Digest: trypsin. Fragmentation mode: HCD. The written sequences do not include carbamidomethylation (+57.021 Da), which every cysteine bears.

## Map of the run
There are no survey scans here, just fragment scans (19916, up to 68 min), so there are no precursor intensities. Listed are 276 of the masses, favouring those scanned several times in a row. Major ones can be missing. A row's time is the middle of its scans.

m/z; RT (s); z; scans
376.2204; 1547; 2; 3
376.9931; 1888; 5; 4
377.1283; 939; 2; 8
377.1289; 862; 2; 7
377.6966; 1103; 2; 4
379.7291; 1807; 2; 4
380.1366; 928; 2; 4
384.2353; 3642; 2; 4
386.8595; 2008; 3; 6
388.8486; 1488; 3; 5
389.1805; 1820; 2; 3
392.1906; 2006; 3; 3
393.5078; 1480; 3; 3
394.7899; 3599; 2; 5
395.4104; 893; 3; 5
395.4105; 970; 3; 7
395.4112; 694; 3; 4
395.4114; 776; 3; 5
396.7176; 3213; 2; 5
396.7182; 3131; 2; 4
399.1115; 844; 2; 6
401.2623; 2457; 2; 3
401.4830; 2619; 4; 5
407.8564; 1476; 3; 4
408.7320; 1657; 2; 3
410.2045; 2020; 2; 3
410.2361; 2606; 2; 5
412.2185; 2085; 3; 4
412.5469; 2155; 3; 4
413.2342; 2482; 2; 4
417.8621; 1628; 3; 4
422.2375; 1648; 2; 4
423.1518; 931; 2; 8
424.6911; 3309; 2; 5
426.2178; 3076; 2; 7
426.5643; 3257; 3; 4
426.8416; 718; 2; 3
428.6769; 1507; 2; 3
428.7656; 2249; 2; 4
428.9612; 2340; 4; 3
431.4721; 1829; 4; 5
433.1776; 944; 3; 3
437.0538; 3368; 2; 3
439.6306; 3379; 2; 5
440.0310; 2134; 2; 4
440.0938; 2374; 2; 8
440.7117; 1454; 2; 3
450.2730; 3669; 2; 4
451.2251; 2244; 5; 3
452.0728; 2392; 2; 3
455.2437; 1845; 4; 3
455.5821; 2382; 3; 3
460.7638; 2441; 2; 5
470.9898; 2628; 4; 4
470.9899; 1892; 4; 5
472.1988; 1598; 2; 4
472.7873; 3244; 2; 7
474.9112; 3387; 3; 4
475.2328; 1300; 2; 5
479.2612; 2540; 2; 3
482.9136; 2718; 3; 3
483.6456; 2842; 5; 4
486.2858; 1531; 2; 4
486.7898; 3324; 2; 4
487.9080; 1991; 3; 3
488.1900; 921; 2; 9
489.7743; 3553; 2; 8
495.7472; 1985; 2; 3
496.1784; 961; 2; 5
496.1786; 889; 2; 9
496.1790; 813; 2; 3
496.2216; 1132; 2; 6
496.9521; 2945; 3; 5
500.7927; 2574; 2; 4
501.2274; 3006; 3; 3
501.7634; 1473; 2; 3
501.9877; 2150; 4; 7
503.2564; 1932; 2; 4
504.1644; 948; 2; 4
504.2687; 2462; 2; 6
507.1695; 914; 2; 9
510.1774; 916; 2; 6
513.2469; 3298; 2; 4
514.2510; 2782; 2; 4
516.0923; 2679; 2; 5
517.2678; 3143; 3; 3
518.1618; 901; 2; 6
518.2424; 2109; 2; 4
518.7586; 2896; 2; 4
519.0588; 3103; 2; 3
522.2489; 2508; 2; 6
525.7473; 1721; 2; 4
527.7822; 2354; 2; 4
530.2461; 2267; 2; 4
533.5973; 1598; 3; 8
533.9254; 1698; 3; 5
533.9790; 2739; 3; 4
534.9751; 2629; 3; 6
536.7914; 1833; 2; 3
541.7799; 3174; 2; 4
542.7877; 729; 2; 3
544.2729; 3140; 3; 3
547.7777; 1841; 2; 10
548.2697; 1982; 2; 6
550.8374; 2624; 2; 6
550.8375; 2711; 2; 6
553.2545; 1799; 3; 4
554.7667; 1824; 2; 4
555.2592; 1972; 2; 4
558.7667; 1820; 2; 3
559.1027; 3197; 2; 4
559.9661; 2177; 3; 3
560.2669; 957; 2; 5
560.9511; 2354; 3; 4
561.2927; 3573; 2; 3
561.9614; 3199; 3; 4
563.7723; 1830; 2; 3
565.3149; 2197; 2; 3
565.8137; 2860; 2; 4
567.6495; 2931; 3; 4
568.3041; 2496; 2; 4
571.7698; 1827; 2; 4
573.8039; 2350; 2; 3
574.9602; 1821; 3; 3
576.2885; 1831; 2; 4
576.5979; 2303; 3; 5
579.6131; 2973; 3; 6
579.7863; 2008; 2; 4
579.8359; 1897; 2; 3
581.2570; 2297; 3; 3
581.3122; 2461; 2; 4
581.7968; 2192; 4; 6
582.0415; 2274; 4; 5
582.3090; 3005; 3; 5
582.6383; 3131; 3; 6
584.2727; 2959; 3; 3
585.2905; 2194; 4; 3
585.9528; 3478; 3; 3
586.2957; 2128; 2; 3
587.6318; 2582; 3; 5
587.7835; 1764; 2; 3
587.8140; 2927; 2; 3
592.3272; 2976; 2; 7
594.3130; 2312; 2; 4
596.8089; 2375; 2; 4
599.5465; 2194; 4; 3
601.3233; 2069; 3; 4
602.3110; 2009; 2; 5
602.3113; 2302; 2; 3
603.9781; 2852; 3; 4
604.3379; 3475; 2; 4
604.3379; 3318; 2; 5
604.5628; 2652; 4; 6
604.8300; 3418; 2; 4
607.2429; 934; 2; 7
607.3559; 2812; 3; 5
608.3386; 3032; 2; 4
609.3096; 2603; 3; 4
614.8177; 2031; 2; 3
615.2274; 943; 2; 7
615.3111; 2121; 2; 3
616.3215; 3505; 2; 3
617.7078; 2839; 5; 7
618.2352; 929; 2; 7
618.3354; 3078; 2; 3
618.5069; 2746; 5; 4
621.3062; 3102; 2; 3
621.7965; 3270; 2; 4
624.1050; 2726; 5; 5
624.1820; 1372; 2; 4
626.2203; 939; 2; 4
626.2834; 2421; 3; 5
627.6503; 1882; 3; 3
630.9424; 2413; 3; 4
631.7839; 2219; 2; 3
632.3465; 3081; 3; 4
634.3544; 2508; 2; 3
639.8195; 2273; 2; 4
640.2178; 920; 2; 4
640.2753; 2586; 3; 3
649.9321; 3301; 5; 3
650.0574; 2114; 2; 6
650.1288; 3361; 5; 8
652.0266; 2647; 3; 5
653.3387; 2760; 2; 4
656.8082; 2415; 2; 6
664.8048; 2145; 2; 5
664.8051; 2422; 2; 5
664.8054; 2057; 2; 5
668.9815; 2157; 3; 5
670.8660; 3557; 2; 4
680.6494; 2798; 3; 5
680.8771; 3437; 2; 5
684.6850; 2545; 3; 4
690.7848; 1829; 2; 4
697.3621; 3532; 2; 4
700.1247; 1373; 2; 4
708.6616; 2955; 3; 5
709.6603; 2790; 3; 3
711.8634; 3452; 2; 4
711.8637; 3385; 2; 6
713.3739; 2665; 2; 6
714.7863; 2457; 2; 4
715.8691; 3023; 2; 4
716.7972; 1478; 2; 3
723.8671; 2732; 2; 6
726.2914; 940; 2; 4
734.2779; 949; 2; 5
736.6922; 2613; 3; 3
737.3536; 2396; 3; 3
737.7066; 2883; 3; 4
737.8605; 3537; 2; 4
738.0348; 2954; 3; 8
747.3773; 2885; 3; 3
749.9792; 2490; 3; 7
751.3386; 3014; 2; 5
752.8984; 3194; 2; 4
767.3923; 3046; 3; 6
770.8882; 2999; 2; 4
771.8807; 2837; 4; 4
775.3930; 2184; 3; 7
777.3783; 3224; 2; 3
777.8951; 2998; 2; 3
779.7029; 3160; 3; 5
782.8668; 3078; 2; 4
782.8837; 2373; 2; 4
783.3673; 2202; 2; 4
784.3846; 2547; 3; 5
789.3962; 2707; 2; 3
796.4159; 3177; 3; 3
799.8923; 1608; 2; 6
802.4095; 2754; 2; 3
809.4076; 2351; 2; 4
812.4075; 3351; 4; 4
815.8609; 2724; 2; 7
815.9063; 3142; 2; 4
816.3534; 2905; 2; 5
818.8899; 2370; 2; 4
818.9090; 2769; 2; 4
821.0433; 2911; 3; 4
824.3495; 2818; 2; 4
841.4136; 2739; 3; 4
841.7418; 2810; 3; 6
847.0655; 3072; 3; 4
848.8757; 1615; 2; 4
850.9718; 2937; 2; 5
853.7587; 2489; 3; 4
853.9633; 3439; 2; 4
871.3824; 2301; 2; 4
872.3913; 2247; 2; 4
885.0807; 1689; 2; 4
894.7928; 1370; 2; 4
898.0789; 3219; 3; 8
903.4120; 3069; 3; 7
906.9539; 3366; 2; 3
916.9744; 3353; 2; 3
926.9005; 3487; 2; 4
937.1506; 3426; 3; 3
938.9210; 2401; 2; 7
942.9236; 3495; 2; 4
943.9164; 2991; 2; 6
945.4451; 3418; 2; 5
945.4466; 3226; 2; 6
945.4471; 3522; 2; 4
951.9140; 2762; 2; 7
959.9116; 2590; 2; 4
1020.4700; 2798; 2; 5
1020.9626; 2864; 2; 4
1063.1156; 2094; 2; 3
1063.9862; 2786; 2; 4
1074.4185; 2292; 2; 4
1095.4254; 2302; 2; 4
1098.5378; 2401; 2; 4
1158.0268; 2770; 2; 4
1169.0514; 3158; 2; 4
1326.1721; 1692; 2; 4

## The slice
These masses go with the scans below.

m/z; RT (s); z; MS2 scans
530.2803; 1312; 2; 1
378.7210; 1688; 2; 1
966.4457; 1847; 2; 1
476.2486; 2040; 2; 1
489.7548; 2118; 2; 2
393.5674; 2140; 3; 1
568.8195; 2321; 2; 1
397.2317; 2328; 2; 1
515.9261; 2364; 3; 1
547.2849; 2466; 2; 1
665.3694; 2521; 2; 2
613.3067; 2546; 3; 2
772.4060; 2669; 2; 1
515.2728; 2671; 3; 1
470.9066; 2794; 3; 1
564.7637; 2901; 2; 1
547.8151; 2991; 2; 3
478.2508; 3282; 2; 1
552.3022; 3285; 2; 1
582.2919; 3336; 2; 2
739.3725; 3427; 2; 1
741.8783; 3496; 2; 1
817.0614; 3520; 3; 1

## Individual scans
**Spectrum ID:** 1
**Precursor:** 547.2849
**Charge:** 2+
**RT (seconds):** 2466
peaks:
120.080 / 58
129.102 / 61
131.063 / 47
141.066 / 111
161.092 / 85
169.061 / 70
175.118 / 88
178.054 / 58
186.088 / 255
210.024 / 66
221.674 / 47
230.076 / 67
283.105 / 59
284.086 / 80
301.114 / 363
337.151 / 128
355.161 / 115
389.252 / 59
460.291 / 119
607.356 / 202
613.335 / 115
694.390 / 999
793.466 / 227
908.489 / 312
Interpretation: ANDVSFATIR (0.99)
Peaks accounted for:
mz,ion
175.118,y1+
389.252,y3+
460.291,y4+
607.356,y5+
694.390,y6+
793.466,y7+
908.489,y8+
186.088,b2+
301.114,b3+
169.061,b2-NH3+
283.105,b3-H2O+
284.086,b3-NH3+
230.076,internal ND
120.080,F immonium

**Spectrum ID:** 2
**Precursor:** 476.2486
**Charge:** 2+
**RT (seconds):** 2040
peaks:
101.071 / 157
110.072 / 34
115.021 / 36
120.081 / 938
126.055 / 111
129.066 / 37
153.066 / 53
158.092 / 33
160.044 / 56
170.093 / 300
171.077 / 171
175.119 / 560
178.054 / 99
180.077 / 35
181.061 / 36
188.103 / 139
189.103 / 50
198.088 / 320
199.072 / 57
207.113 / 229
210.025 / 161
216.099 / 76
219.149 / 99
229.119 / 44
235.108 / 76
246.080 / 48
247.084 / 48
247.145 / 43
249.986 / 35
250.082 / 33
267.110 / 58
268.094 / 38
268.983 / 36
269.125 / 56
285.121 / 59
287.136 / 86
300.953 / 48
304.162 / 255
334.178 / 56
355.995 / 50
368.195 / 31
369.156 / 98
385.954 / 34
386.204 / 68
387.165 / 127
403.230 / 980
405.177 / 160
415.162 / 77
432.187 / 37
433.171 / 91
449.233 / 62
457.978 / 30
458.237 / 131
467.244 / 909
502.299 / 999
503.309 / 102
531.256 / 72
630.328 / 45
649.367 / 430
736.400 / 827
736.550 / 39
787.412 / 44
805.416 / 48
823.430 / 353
Interpretation: QSSFVVER (0.99)
Peaks accounted for:
mz,ion
175.119,y1+
304.162,y2+
403.230,y3+
502.299,y4+
649.367,y5+
736.400,y6+
823.430,y7+
216.099,b2+
158.092,y1-NH3+
287.136,y2-NH3+
386.204,y3-NH3+
805.416,y7-H2O+
198.088,b2-H2O+
199.072,b2-NH3+
285.121,b3-H2O+
432.187,b4-H2O+
433.171,b4-NH3+
531.256,b5-H2O+
630.328,b6-H2O+
101.071,a1+
188.103,a2+
467.244,precursor-H2O++
207.113,internal SF-CO
219.149,internal FV-CO
229.119,internal VE
235.108,internal SF
247.145,internal FV
334.178,internal SFV
120.081,F immonium

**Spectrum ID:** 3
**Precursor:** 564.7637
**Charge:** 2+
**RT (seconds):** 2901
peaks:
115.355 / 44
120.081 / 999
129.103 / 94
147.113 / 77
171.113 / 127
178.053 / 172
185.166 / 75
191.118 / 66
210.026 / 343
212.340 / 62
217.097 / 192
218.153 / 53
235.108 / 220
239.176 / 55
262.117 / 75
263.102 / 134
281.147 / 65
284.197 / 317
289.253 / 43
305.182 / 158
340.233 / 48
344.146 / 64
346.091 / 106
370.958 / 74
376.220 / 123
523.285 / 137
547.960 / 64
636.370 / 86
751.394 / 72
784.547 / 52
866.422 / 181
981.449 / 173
Interpretation: FDDDLFASAK (0.99)
Peaks accounted for:
mz,ion
147.113,y1+
218.153,y2+
305.182,y3+
376.220,y4+
523.285,y5+
636.370,y6+
751.394,y7+
866.422,y8+
981.449,y9+
263.102,b2+
129.103,y1-H2O+
235.108,a2+
344.146,internal DDL
120.081,F immonium

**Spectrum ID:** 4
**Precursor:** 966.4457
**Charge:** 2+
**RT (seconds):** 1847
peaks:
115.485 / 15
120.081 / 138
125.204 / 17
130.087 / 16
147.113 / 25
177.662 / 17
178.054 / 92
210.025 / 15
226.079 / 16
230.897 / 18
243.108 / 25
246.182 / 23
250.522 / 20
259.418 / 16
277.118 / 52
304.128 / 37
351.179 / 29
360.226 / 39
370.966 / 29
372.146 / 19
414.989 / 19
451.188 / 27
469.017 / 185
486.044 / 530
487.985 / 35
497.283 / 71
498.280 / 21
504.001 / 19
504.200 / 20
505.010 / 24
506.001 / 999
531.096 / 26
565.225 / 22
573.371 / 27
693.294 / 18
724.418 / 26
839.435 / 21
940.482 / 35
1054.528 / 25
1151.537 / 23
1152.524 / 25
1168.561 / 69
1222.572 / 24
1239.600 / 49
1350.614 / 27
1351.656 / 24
Interpretation: SSFENQANNTDNIHNVK (0.99)
Peaks accounted for:
mz,ion
147.113,y1+
246.182,y2+
360.226,y3+
497.283,y4+
724.418,y6+
839.435,y7+
940.482,y8+
1054.528,y9+
1168.561,y10+
1239.600,y11+
451.188,b4+
565.225,b5+
693.294,b6+
130.087,y1-NH3+
1151.537,y10-NH3+
1222.572,y11-NH3+
1350.614,y12-NH3+
304.128,b3-H2O+
351.179,internal HNV
120.081,F immonium

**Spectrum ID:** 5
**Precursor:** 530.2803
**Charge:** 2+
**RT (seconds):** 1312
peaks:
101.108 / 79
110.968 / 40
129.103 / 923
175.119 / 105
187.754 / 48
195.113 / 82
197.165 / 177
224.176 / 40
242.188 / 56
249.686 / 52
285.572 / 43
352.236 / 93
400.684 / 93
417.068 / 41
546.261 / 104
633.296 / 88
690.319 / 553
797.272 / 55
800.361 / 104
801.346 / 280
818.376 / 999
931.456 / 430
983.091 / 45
Interpretation: KIQGSGANER (0.99)
Peaks accounted for:
mz,ion
175.119,y1+
546.261,y5+
633.296,y6+
690.319,y7+
818.376,y8+
931.456,y9+
242.188,b2+
800.361,y8-H2O+
801.346,y8-NH3+
400.684,y8-H2O++
224.176,b2-H2O+
352.236,b3-H2O+
101.108,a1+

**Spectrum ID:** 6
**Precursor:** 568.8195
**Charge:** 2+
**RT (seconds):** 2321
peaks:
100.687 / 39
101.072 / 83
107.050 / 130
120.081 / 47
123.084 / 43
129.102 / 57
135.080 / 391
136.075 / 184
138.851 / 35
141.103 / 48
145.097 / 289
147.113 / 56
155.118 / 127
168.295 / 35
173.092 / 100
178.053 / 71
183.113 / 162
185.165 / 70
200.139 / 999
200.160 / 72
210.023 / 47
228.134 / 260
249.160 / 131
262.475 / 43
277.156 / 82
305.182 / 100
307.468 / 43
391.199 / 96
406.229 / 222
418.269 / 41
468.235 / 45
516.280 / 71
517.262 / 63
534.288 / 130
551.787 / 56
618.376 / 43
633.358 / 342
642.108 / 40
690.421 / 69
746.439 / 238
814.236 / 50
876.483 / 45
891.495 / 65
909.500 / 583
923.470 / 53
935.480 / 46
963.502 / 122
Interpretation: NIYIVQTGTK (0.99)
Peaks accounted for:
mz,ion
147.113,y1+
305.182,y3+
406.229,y4+
534.288,y5+
633.358,y6+
746.439,y7+
909.500,y8+
228.134,b2+
391.199,b3+
129.102,y1-H2O+
516.280,y5-H2O+
517.262,y5-NH3+
891.495,y8-H2O+
200.139,a2+
249.160,internal IY-CO
277.156,internal IY
101.072,Q immonium
136.075,Y immonium

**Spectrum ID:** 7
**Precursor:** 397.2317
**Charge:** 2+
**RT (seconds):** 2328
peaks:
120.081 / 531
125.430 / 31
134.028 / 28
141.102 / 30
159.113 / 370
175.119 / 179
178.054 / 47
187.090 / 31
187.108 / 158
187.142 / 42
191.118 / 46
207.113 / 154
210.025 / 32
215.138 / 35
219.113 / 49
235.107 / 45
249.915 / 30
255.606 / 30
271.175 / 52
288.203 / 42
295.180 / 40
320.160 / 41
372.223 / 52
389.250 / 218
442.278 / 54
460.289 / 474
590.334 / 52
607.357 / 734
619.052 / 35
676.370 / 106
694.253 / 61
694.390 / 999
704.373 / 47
Compared with scan 1, the neutral mass is about 300.11 Da lighter. The peaks in common include scan 1's y1+, y3+, y4+, y5+ and y6+.
Interpretation: VSFATIR (0.99)
Peaks accounted for:
mz,ion
175.119,y1+
288.203,y2+
389.250,y3+
460.289,y4+
607.357,y5+
694.390,y6+
187.108,b2+
271.175,y2-NH3+
372.223,y3-NH3+
442.278,y4-H2O+
590.334,y5-NH3+
295.180,y5-H2O++
676.370,y6-H2O+
159.113,a2+
187.142,internal TI-CO
191.118,internal FA-CO
207.113,internal SF-CO
215.138,internal TI
219.113,internal FA
235.107,internal SF
320.160,internal FAT
120.081,F immonium

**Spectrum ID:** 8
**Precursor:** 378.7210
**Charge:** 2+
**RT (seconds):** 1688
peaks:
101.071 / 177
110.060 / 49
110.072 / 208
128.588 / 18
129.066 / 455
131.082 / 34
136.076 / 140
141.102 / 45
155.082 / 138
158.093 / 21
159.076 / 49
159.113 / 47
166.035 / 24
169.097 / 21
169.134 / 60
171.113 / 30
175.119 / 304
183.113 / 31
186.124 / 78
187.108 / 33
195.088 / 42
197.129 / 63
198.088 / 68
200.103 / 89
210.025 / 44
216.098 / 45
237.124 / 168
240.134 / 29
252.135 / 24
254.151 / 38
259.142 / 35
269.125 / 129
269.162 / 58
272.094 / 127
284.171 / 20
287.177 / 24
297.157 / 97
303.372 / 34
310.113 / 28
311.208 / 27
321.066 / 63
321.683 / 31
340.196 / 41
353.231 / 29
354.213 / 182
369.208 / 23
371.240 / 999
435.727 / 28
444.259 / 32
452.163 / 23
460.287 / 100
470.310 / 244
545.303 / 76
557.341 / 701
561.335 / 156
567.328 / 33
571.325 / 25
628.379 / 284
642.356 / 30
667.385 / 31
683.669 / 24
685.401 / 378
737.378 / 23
Interpretation: AGASVPVR (0.99)
Peaks accounted for:
mz,ion
175.119,y1+
371.240,y3+
470.310,y4+
557.341,y5+
628.379,y6+
685.401,y7+
129.066,b2+
200.103,b3+
158.093,y1-NH3+
353.231,y3-H2O+
354.213,y3-NH3+
667.385,y7-H2O+
269.125,b4-H2O+
101.071,a2+
131.082,internal AS-CO
159.076,internal AS
159.113,internal SV-CO
169.097,internal SV-H2O
169.134,internal VP-CO
187.108,internal SV
197.129,internal VP
198.088,internal GAS-H2O
216.098,internal GAS

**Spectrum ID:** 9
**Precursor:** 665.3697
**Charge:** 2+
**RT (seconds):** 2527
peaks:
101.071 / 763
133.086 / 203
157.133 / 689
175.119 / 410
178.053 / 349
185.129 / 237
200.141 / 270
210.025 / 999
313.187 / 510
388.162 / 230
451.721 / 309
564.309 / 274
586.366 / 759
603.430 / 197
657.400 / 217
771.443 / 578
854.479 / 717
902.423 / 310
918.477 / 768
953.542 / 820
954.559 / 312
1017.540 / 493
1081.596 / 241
Interpretation: ALQVM[Oxidation]NAAQVLR (0.99)
Peaks accounted for:
mz,ion
175.119,y1+
586.366,y5+
657.400,y6+
771.443,y7+
918.477,y8+
1017.540,y9+
185.129,b2+
313.187,b3+
854.479,y8-CH4SO+
157.133,a2+
101.071,Q immonium

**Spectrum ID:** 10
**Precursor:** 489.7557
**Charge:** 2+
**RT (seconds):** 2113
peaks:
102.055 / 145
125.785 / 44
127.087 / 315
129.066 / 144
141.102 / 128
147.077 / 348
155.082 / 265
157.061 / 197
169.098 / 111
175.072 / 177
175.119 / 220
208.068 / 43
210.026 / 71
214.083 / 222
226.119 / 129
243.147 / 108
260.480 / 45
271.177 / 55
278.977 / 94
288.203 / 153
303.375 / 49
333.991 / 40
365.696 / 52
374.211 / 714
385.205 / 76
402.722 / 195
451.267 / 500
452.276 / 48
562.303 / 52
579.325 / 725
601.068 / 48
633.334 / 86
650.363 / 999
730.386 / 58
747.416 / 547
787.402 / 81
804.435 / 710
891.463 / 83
Interpretation: SSGPAQYLR (0.99)
Peaks accounted for:
mz,ion
175.119,y1+
288.203,y2+
451.267,y3+
579.325,y4+
650.363,y5+
747.416,y6+
374.211,y6++
804.435,y7+
402.722,y7++
891.463,y8+
175.072,b2+
271.177,y2-NH3+
562.303,y4-NH3+
633.334,y5-NH3+
730.386,y6-NH3+
365.696,y6-NH3++
787.402,y7-NH3+
157.061,b2-H2O+
214.083,b3-H2O+
147.077,a2+
127.087,internal GP-CO
141.102,internal PA-CO
155.082,internal GP
169.098,internal PA
226.119,internal GPA

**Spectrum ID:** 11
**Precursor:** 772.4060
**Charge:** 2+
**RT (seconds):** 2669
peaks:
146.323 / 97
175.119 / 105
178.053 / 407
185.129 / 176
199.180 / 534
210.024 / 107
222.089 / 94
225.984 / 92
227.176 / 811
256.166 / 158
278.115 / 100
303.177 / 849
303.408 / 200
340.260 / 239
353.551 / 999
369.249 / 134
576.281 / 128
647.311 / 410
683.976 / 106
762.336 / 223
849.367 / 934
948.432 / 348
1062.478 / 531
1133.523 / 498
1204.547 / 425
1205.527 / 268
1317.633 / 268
Interpretation: LLLAANVSDATGDQR (0.99)
Peaks accounted for:
mz,ion
175.119,y1+
303.177,y2+
576.281,y5+
647.311,y6+
762.336,y7+
849.367,y8+
948.432,y9+
1062.478,y10+
1133.523,y11+
1204.547,y12+
1317.633,y13+
227.176,b2+
340.260,b3+
199.180,a2+
185.129,internal LA
256.166,internal LAA
369.249,internal LLAA

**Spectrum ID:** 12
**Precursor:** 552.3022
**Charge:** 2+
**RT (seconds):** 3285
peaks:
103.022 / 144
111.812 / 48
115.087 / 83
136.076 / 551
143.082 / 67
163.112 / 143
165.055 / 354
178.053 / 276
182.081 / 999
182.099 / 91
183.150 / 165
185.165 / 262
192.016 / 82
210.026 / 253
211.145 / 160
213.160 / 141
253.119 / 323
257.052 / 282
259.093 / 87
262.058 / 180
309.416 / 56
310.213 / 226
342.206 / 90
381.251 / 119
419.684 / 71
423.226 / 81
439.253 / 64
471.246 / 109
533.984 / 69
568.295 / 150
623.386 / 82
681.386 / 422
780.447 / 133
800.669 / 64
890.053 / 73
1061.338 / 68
Interpretation: LVEEPIVAAY (0.99)
Peaks accounted for:
mz,ion
182.081,y1+
253.119,y2+
423.226,y4+
213.160,b2+
342.206,b3+
471.246,b4+
568.295,b5+
681.386,b6+
780.447,b7+
185.165,a2+
115.087,internal AA-CO
143.082,internal AA
183.150,internal PI-CO
211.145,internal PI
259.093,internal EE
310.213,internal PIV
381.251,internal PIVA
439.253,internal EPIV
136.076,Y immonium

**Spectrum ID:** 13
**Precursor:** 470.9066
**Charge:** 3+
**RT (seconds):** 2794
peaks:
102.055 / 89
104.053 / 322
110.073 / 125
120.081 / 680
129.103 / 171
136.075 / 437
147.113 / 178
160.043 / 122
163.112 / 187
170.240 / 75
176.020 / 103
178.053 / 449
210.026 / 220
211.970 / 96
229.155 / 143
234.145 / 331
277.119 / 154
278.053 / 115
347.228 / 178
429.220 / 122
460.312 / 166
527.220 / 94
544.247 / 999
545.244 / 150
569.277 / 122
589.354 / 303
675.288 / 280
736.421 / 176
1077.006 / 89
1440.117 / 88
Interpretation: RGNTDMFELLSK (0.99)
Peaks accounted for:
mz,ion
147.113,y1+
234.145,y2+
347.228,y3+
460.312,y4+
589.354,y5+
736.421,y6+
429.220,b4+
544.247,b5+
675.288,b6+
129.103,y1-H2O+
527.220,b5-NH3+
277.119,internal FE
102.055,E immonium
104.053,M immonium
120.081,F immonium

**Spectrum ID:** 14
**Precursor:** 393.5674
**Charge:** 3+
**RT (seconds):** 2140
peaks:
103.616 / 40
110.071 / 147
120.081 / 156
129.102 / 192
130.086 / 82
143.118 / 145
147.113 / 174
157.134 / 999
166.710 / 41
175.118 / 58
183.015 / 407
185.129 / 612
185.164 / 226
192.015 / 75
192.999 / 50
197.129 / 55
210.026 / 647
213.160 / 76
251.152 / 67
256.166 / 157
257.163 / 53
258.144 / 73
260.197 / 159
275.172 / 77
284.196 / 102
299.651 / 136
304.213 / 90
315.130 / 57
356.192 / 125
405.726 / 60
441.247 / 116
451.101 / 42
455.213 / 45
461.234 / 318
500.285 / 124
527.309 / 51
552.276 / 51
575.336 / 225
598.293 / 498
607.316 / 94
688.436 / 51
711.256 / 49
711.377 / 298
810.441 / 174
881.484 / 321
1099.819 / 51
Interpretation: LAIAVIHGEQK (0.99)
Peaks accounted for:
mz,ion
147.113,y1+
275.172,y2+
461.234,y4+
598.293,y5+
299.651,y5++
711.377,y6+
356.192,y6++
810.441,y7+
405.726,y7++
881.484,y8+
441.247,y8++
185.129,b2+
129.102,y1-H2O+
130.086,y1-NH3+
258.144,y2-NH3+
157.134,a2+
185.164,internal VI-CO
213.160,internal VI
251.152,internal IH
256.166,internal AIA
284.196,internal IAV
315.130,internal GEQ
110.071,H immonium

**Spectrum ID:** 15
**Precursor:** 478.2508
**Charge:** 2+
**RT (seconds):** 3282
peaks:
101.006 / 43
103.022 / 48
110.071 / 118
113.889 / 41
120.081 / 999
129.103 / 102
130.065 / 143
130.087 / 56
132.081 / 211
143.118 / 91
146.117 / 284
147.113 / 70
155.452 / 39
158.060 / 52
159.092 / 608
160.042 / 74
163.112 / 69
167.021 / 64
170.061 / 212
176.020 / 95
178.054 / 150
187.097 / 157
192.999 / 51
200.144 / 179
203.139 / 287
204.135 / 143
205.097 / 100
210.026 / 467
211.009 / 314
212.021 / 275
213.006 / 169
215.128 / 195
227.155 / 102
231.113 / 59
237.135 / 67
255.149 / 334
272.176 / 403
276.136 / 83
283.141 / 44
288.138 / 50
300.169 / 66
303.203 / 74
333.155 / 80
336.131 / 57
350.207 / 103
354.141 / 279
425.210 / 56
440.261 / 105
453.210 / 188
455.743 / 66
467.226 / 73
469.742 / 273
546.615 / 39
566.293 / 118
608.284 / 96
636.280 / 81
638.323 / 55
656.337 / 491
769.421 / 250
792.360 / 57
Interpretation: WLSEHVGK (0.90)
Peaks accounted for:
mz,ion
147.113,y1+
204.135,y2+
303.203,y3+
440.261,y4+
656.337,y6+
769.421,y7+
300.169,b2+
129.103,y1-H2O+
130.087,y1-NH3+
638.323,y6-H2O+
272.176,a2+
469.742,precursor-NH3++
336.131,internal SEH-H2O
354.141,internal SEH
453.210,internal SEHV
467.226,internal LSEH
110.071,H immonium
159.092,W immonium

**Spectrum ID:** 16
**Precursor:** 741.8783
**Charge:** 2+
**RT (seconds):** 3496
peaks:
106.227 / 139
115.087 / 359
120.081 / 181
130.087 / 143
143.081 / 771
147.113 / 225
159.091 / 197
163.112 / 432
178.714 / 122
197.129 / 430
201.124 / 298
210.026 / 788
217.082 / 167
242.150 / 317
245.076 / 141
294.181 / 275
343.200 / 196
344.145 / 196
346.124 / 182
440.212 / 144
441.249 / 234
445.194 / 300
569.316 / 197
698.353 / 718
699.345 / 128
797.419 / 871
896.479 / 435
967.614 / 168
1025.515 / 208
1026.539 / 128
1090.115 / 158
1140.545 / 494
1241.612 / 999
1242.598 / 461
Interpretation: AAVTDEVVEQFFK (0.99)
Peaks accounted for:
mz,ion
147.113,y1+
294.181,y2+
441.249,y3+
569.316,y4+
698.353,y5+
797.419,y6+
896.479,y7+
1025.515,y8+
1140.545,y9+
1241.612,y10+
143.081,b2+
242.150,b3+
343.200,b4+
130.087,y1-NH3+
440.212,b5-H2O+
115.087,a2+
201.124,internal VT
217.082,internal TD
245.076,internal DE
344.145,internal DEV
346.124,internal TDE
445.194,internal VTDE
120.081,F immonium

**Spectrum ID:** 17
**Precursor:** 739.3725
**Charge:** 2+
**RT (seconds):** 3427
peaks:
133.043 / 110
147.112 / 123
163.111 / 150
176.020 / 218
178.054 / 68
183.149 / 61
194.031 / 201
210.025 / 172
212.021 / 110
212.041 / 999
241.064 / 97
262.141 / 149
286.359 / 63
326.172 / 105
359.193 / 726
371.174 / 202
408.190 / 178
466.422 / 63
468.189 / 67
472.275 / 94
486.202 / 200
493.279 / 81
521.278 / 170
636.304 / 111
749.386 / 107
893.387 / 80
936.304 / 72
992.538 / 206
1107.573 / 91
Interpretation: CPLDPYFIIPDK (0.99)
Peaks accounted for:
mz,ion
147.112,y1+
262.141,y2+
359.193,y3+
472.275,y4+
992.538,y8+
1107.573,y9+
371.174,b3+
486.202,b4+
893.387,b7+
468.189,b4-H2O+
133.043,a1+
326.172,internal PLD
408.190,internal PYF
521.278,internal PYFI

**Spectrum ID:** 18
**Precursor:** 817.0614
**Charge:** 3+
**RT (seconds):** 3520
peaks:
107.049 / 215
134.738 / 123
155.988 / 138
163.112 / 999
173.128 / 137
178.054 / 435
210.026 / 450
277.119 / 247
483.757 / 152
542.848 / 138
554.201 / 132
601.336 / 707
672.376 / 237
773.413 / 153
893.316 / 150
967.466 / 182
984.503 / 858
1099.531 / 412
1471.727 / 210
Interpretation: FEVDNM[Oxidation]IVCLIDPNTAPLSER (0.90)
Peaks accounted for:
mz,ion
601.336,y5+
672.376,y6+
773.413,y7+
984.503,y9+
1099.531,y10+
277.119,b2+
967.466,y9-NH3+
483.757,y9-H2O++

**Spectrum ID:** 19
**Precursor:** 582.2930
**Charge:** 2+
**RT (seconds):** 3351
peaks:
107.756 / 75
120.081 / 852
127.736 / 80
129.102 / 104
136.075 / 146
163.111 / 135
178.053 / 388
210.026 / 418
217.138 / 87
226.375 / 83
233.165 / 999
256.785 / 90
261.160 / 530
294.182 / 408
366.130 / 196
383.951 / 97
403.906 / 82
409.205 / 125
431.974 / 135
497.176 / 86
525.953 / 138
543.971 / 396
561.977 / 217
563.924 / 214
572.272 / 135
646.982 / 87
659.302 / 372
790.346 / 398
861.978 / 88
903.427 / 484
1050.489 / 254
Interpretation: IFLMSYDFK (0.99)
Peaks accounted for:
mz,ion
294.182,y2+
409.205,y3+
572.272,y4+
659.302,y5+
790.346,y6+
903.427,y7+
1050.489,y8+
261.160,b2+
129.102,y1-H2O+
233.165,a2+
366.130,internal SYD
120.081,F immonium
136.075,Y immonium

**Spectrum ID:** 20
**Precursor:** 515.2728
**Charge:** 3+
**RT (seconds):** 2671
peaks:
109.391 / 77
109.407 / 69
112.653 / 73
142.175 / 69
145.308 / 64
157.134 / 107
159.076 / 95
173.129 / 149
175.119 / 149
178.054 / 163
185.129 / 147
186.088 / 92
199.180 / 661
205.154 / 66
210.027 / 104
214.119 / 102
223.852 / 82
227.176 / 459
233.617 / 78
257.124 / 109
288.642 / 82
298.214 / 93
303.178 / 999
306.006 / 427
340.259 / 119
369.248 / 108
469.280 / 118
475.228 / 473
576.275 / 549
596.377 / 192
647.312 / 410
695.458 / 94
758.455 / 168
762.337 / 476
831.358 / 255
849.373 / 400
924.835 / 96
Same neutral mass as scan 11, in a different charge state and at about the same time. Recurring here: scan 11's b2+, b3+, y1+, y2+, y5+, y6+, y7+ and y8+.
Interpretation: LLLAANVSDATGDQR (0.99)
Peaks accounted for:
mz,ion
175.119,y1+
303.178,y2+
475.228,y4+
576.275,y5+
288.642,y5++
647.312,y6+
762.337,y7+
849.373,y8+
227.176,b2+
340.259,b3+
596.377,b6+
831.358,y8-H2O+
199.180,a2+
157.134,internal LA-CO
159.076,internal TG
185.129,internal LA
186.088,internal AN
214.119,internal NV
257.124,internal AAN
298.214,internal LLA
369.248,internal LLAA

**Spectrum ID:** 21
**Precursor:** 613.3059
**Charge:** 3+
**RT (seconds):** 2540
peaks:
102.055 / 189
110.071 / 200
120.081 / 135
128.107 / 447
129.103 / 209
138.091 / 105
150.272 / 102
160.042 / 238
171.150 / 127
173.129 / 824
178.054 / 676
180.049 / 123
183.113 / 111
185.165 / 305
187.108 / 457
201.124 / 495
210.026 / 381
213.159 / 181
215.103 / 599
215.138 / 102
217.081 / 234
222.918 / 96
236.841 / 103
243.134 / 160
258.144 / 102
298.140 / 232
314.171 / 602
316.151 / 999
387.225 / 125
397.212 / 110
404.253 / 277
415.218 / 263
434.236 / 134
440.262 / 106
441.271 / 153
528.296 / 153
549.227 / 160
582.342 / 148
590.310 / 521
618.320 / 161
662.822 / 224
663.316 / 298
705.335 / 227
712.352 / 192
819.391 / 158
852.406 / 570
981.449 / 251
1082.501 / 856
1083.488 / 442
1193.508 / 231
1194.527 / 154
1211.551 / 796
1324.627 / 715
Interpretation: VTDVVLETEFDGEKEK (0.99)
Peaks accounted for:
mz,ion
404.253,y3+
590.310,y5+
705.335,y6+
852.406,y7+
981.449,y8+
1082.501,y9+
1211.551,y10+
1324.627,y11+
662.822,y11++
712.352,y12++
819.391,y14++
201.124,b2+
316.151,b3+
415.218,b4+
129.103,y1-H2O+
258.144,y2-H2O+
387.225,y3-NH3+
1194.527,y10-NH3+
183.113,b2-H2O+
298.140,b3-H2O+
397.212,b4-H2O+
173.129,a2+
185.165,internal VL-CO
187.108,internal DV-CO
213.159,internal VL
215.103,internal DV
215.138,internal LE-CO
217.081,internal TD
243.134,internal LE
314.171,internal DVV
441.271,internal VVLE
102.055,E immonium
120.081,F immonium

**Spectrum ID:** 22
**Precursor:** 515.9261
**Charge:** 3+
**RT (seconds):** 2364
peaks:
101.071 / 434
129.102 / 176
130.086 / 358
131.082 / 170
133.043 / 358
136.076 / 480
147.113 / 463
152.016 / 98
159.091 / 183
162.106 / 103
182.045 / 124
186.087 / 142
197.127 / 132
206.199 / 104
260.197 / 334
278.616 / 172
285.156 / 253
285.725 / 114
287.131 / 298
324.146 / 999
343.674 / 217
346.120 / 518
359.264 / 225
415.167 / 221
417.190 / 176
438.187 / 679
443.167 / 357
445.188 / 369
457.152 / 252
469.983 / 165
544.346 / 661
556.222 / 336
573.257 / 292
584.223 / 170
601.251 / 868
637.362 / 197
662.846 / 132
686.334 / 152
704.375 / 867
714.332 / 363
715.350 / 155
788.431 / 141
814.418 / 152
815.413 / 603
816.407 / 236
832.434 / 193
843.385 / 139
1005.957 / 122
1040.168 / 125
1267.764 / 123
Interpretation: WHNYLQCGQVIK (0.99)
Peaks accounted for:
mz,ion
147.113,y1+
260.197,y2+
359.264,y3+
544.346,y5+
704.375,y6+
832.434,y7+
324.146,b2+
438.187,b3+
601.251,b4+
714.332,b5+
129.102,y1-H2O+
130.086,y1-NH3+
815.413,y7-NH3+
584.223,b4-NH3+
573.257,a4+
186.087,internal GQ
285.156,internal GQV
346.120,internal QCG
445.188,internal CGQV
101.071,Q immonium
133.043,C(cam) immonium
136.076,Y immonium
159.091,W immonium

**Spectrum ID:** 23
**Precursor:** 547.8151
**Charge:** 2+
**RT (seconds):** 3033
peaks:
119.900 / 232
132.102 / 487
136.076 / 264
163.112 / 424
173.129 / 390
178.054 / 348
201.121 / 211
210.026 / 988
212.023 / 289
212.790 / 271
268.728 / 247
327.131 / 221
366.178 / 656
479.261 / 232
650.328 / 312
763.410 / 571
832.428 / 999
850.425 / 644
Interpretation: VEHIGGGLSLI (0.99)
Peaks accounted for:
mz,ion
132.102,y1+
366.178,b3+
479.261,b4+
650.328,b7+
763.410,b8+
832.428,b9-H2O+
201.121,a2+

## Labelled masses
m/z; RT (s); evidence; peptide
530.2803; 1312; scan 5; KIQGSGANER
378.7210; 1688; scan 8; AGASVPVR
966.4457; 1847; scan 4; SSFENQANNTDNIHNVK
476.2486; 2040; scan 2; QSSFVVER
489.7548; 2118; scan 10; SSGPAQYLR
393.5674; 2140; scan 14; LAIAVIHGEQK
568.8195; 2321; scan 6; NIYIVQTGTK
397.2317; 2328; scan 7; VSFATIR
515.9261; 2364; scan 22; WHNYLQCGQVIK
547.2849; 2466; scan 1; ANDVSFATIR
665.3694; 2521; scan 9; ALQVM[Oxidation]NAAQVLR
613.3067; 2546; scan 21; VTDVVLETEFDGEKEK
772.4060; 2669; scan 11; LLLAANVSDATGDQR
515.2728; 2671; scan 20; LLLAANVSDATGDQR
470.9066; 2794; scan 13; RGNTDMFELLSK
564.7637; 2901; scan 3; FDDDLFASAK
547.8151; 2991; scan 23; VEHIGGGLSLI
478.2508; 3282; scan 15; WLSEHVGK
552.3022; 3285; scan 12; LVEEPIVAAY
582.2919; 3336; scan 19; IFLMSYDFK
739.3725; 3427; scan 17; CPLDPYFIIPDK
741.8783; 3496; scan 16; AAVTDEVVEQFFK
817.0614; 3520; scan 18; FEVDNM[Oxidation]IVCLIDPNTAPLSER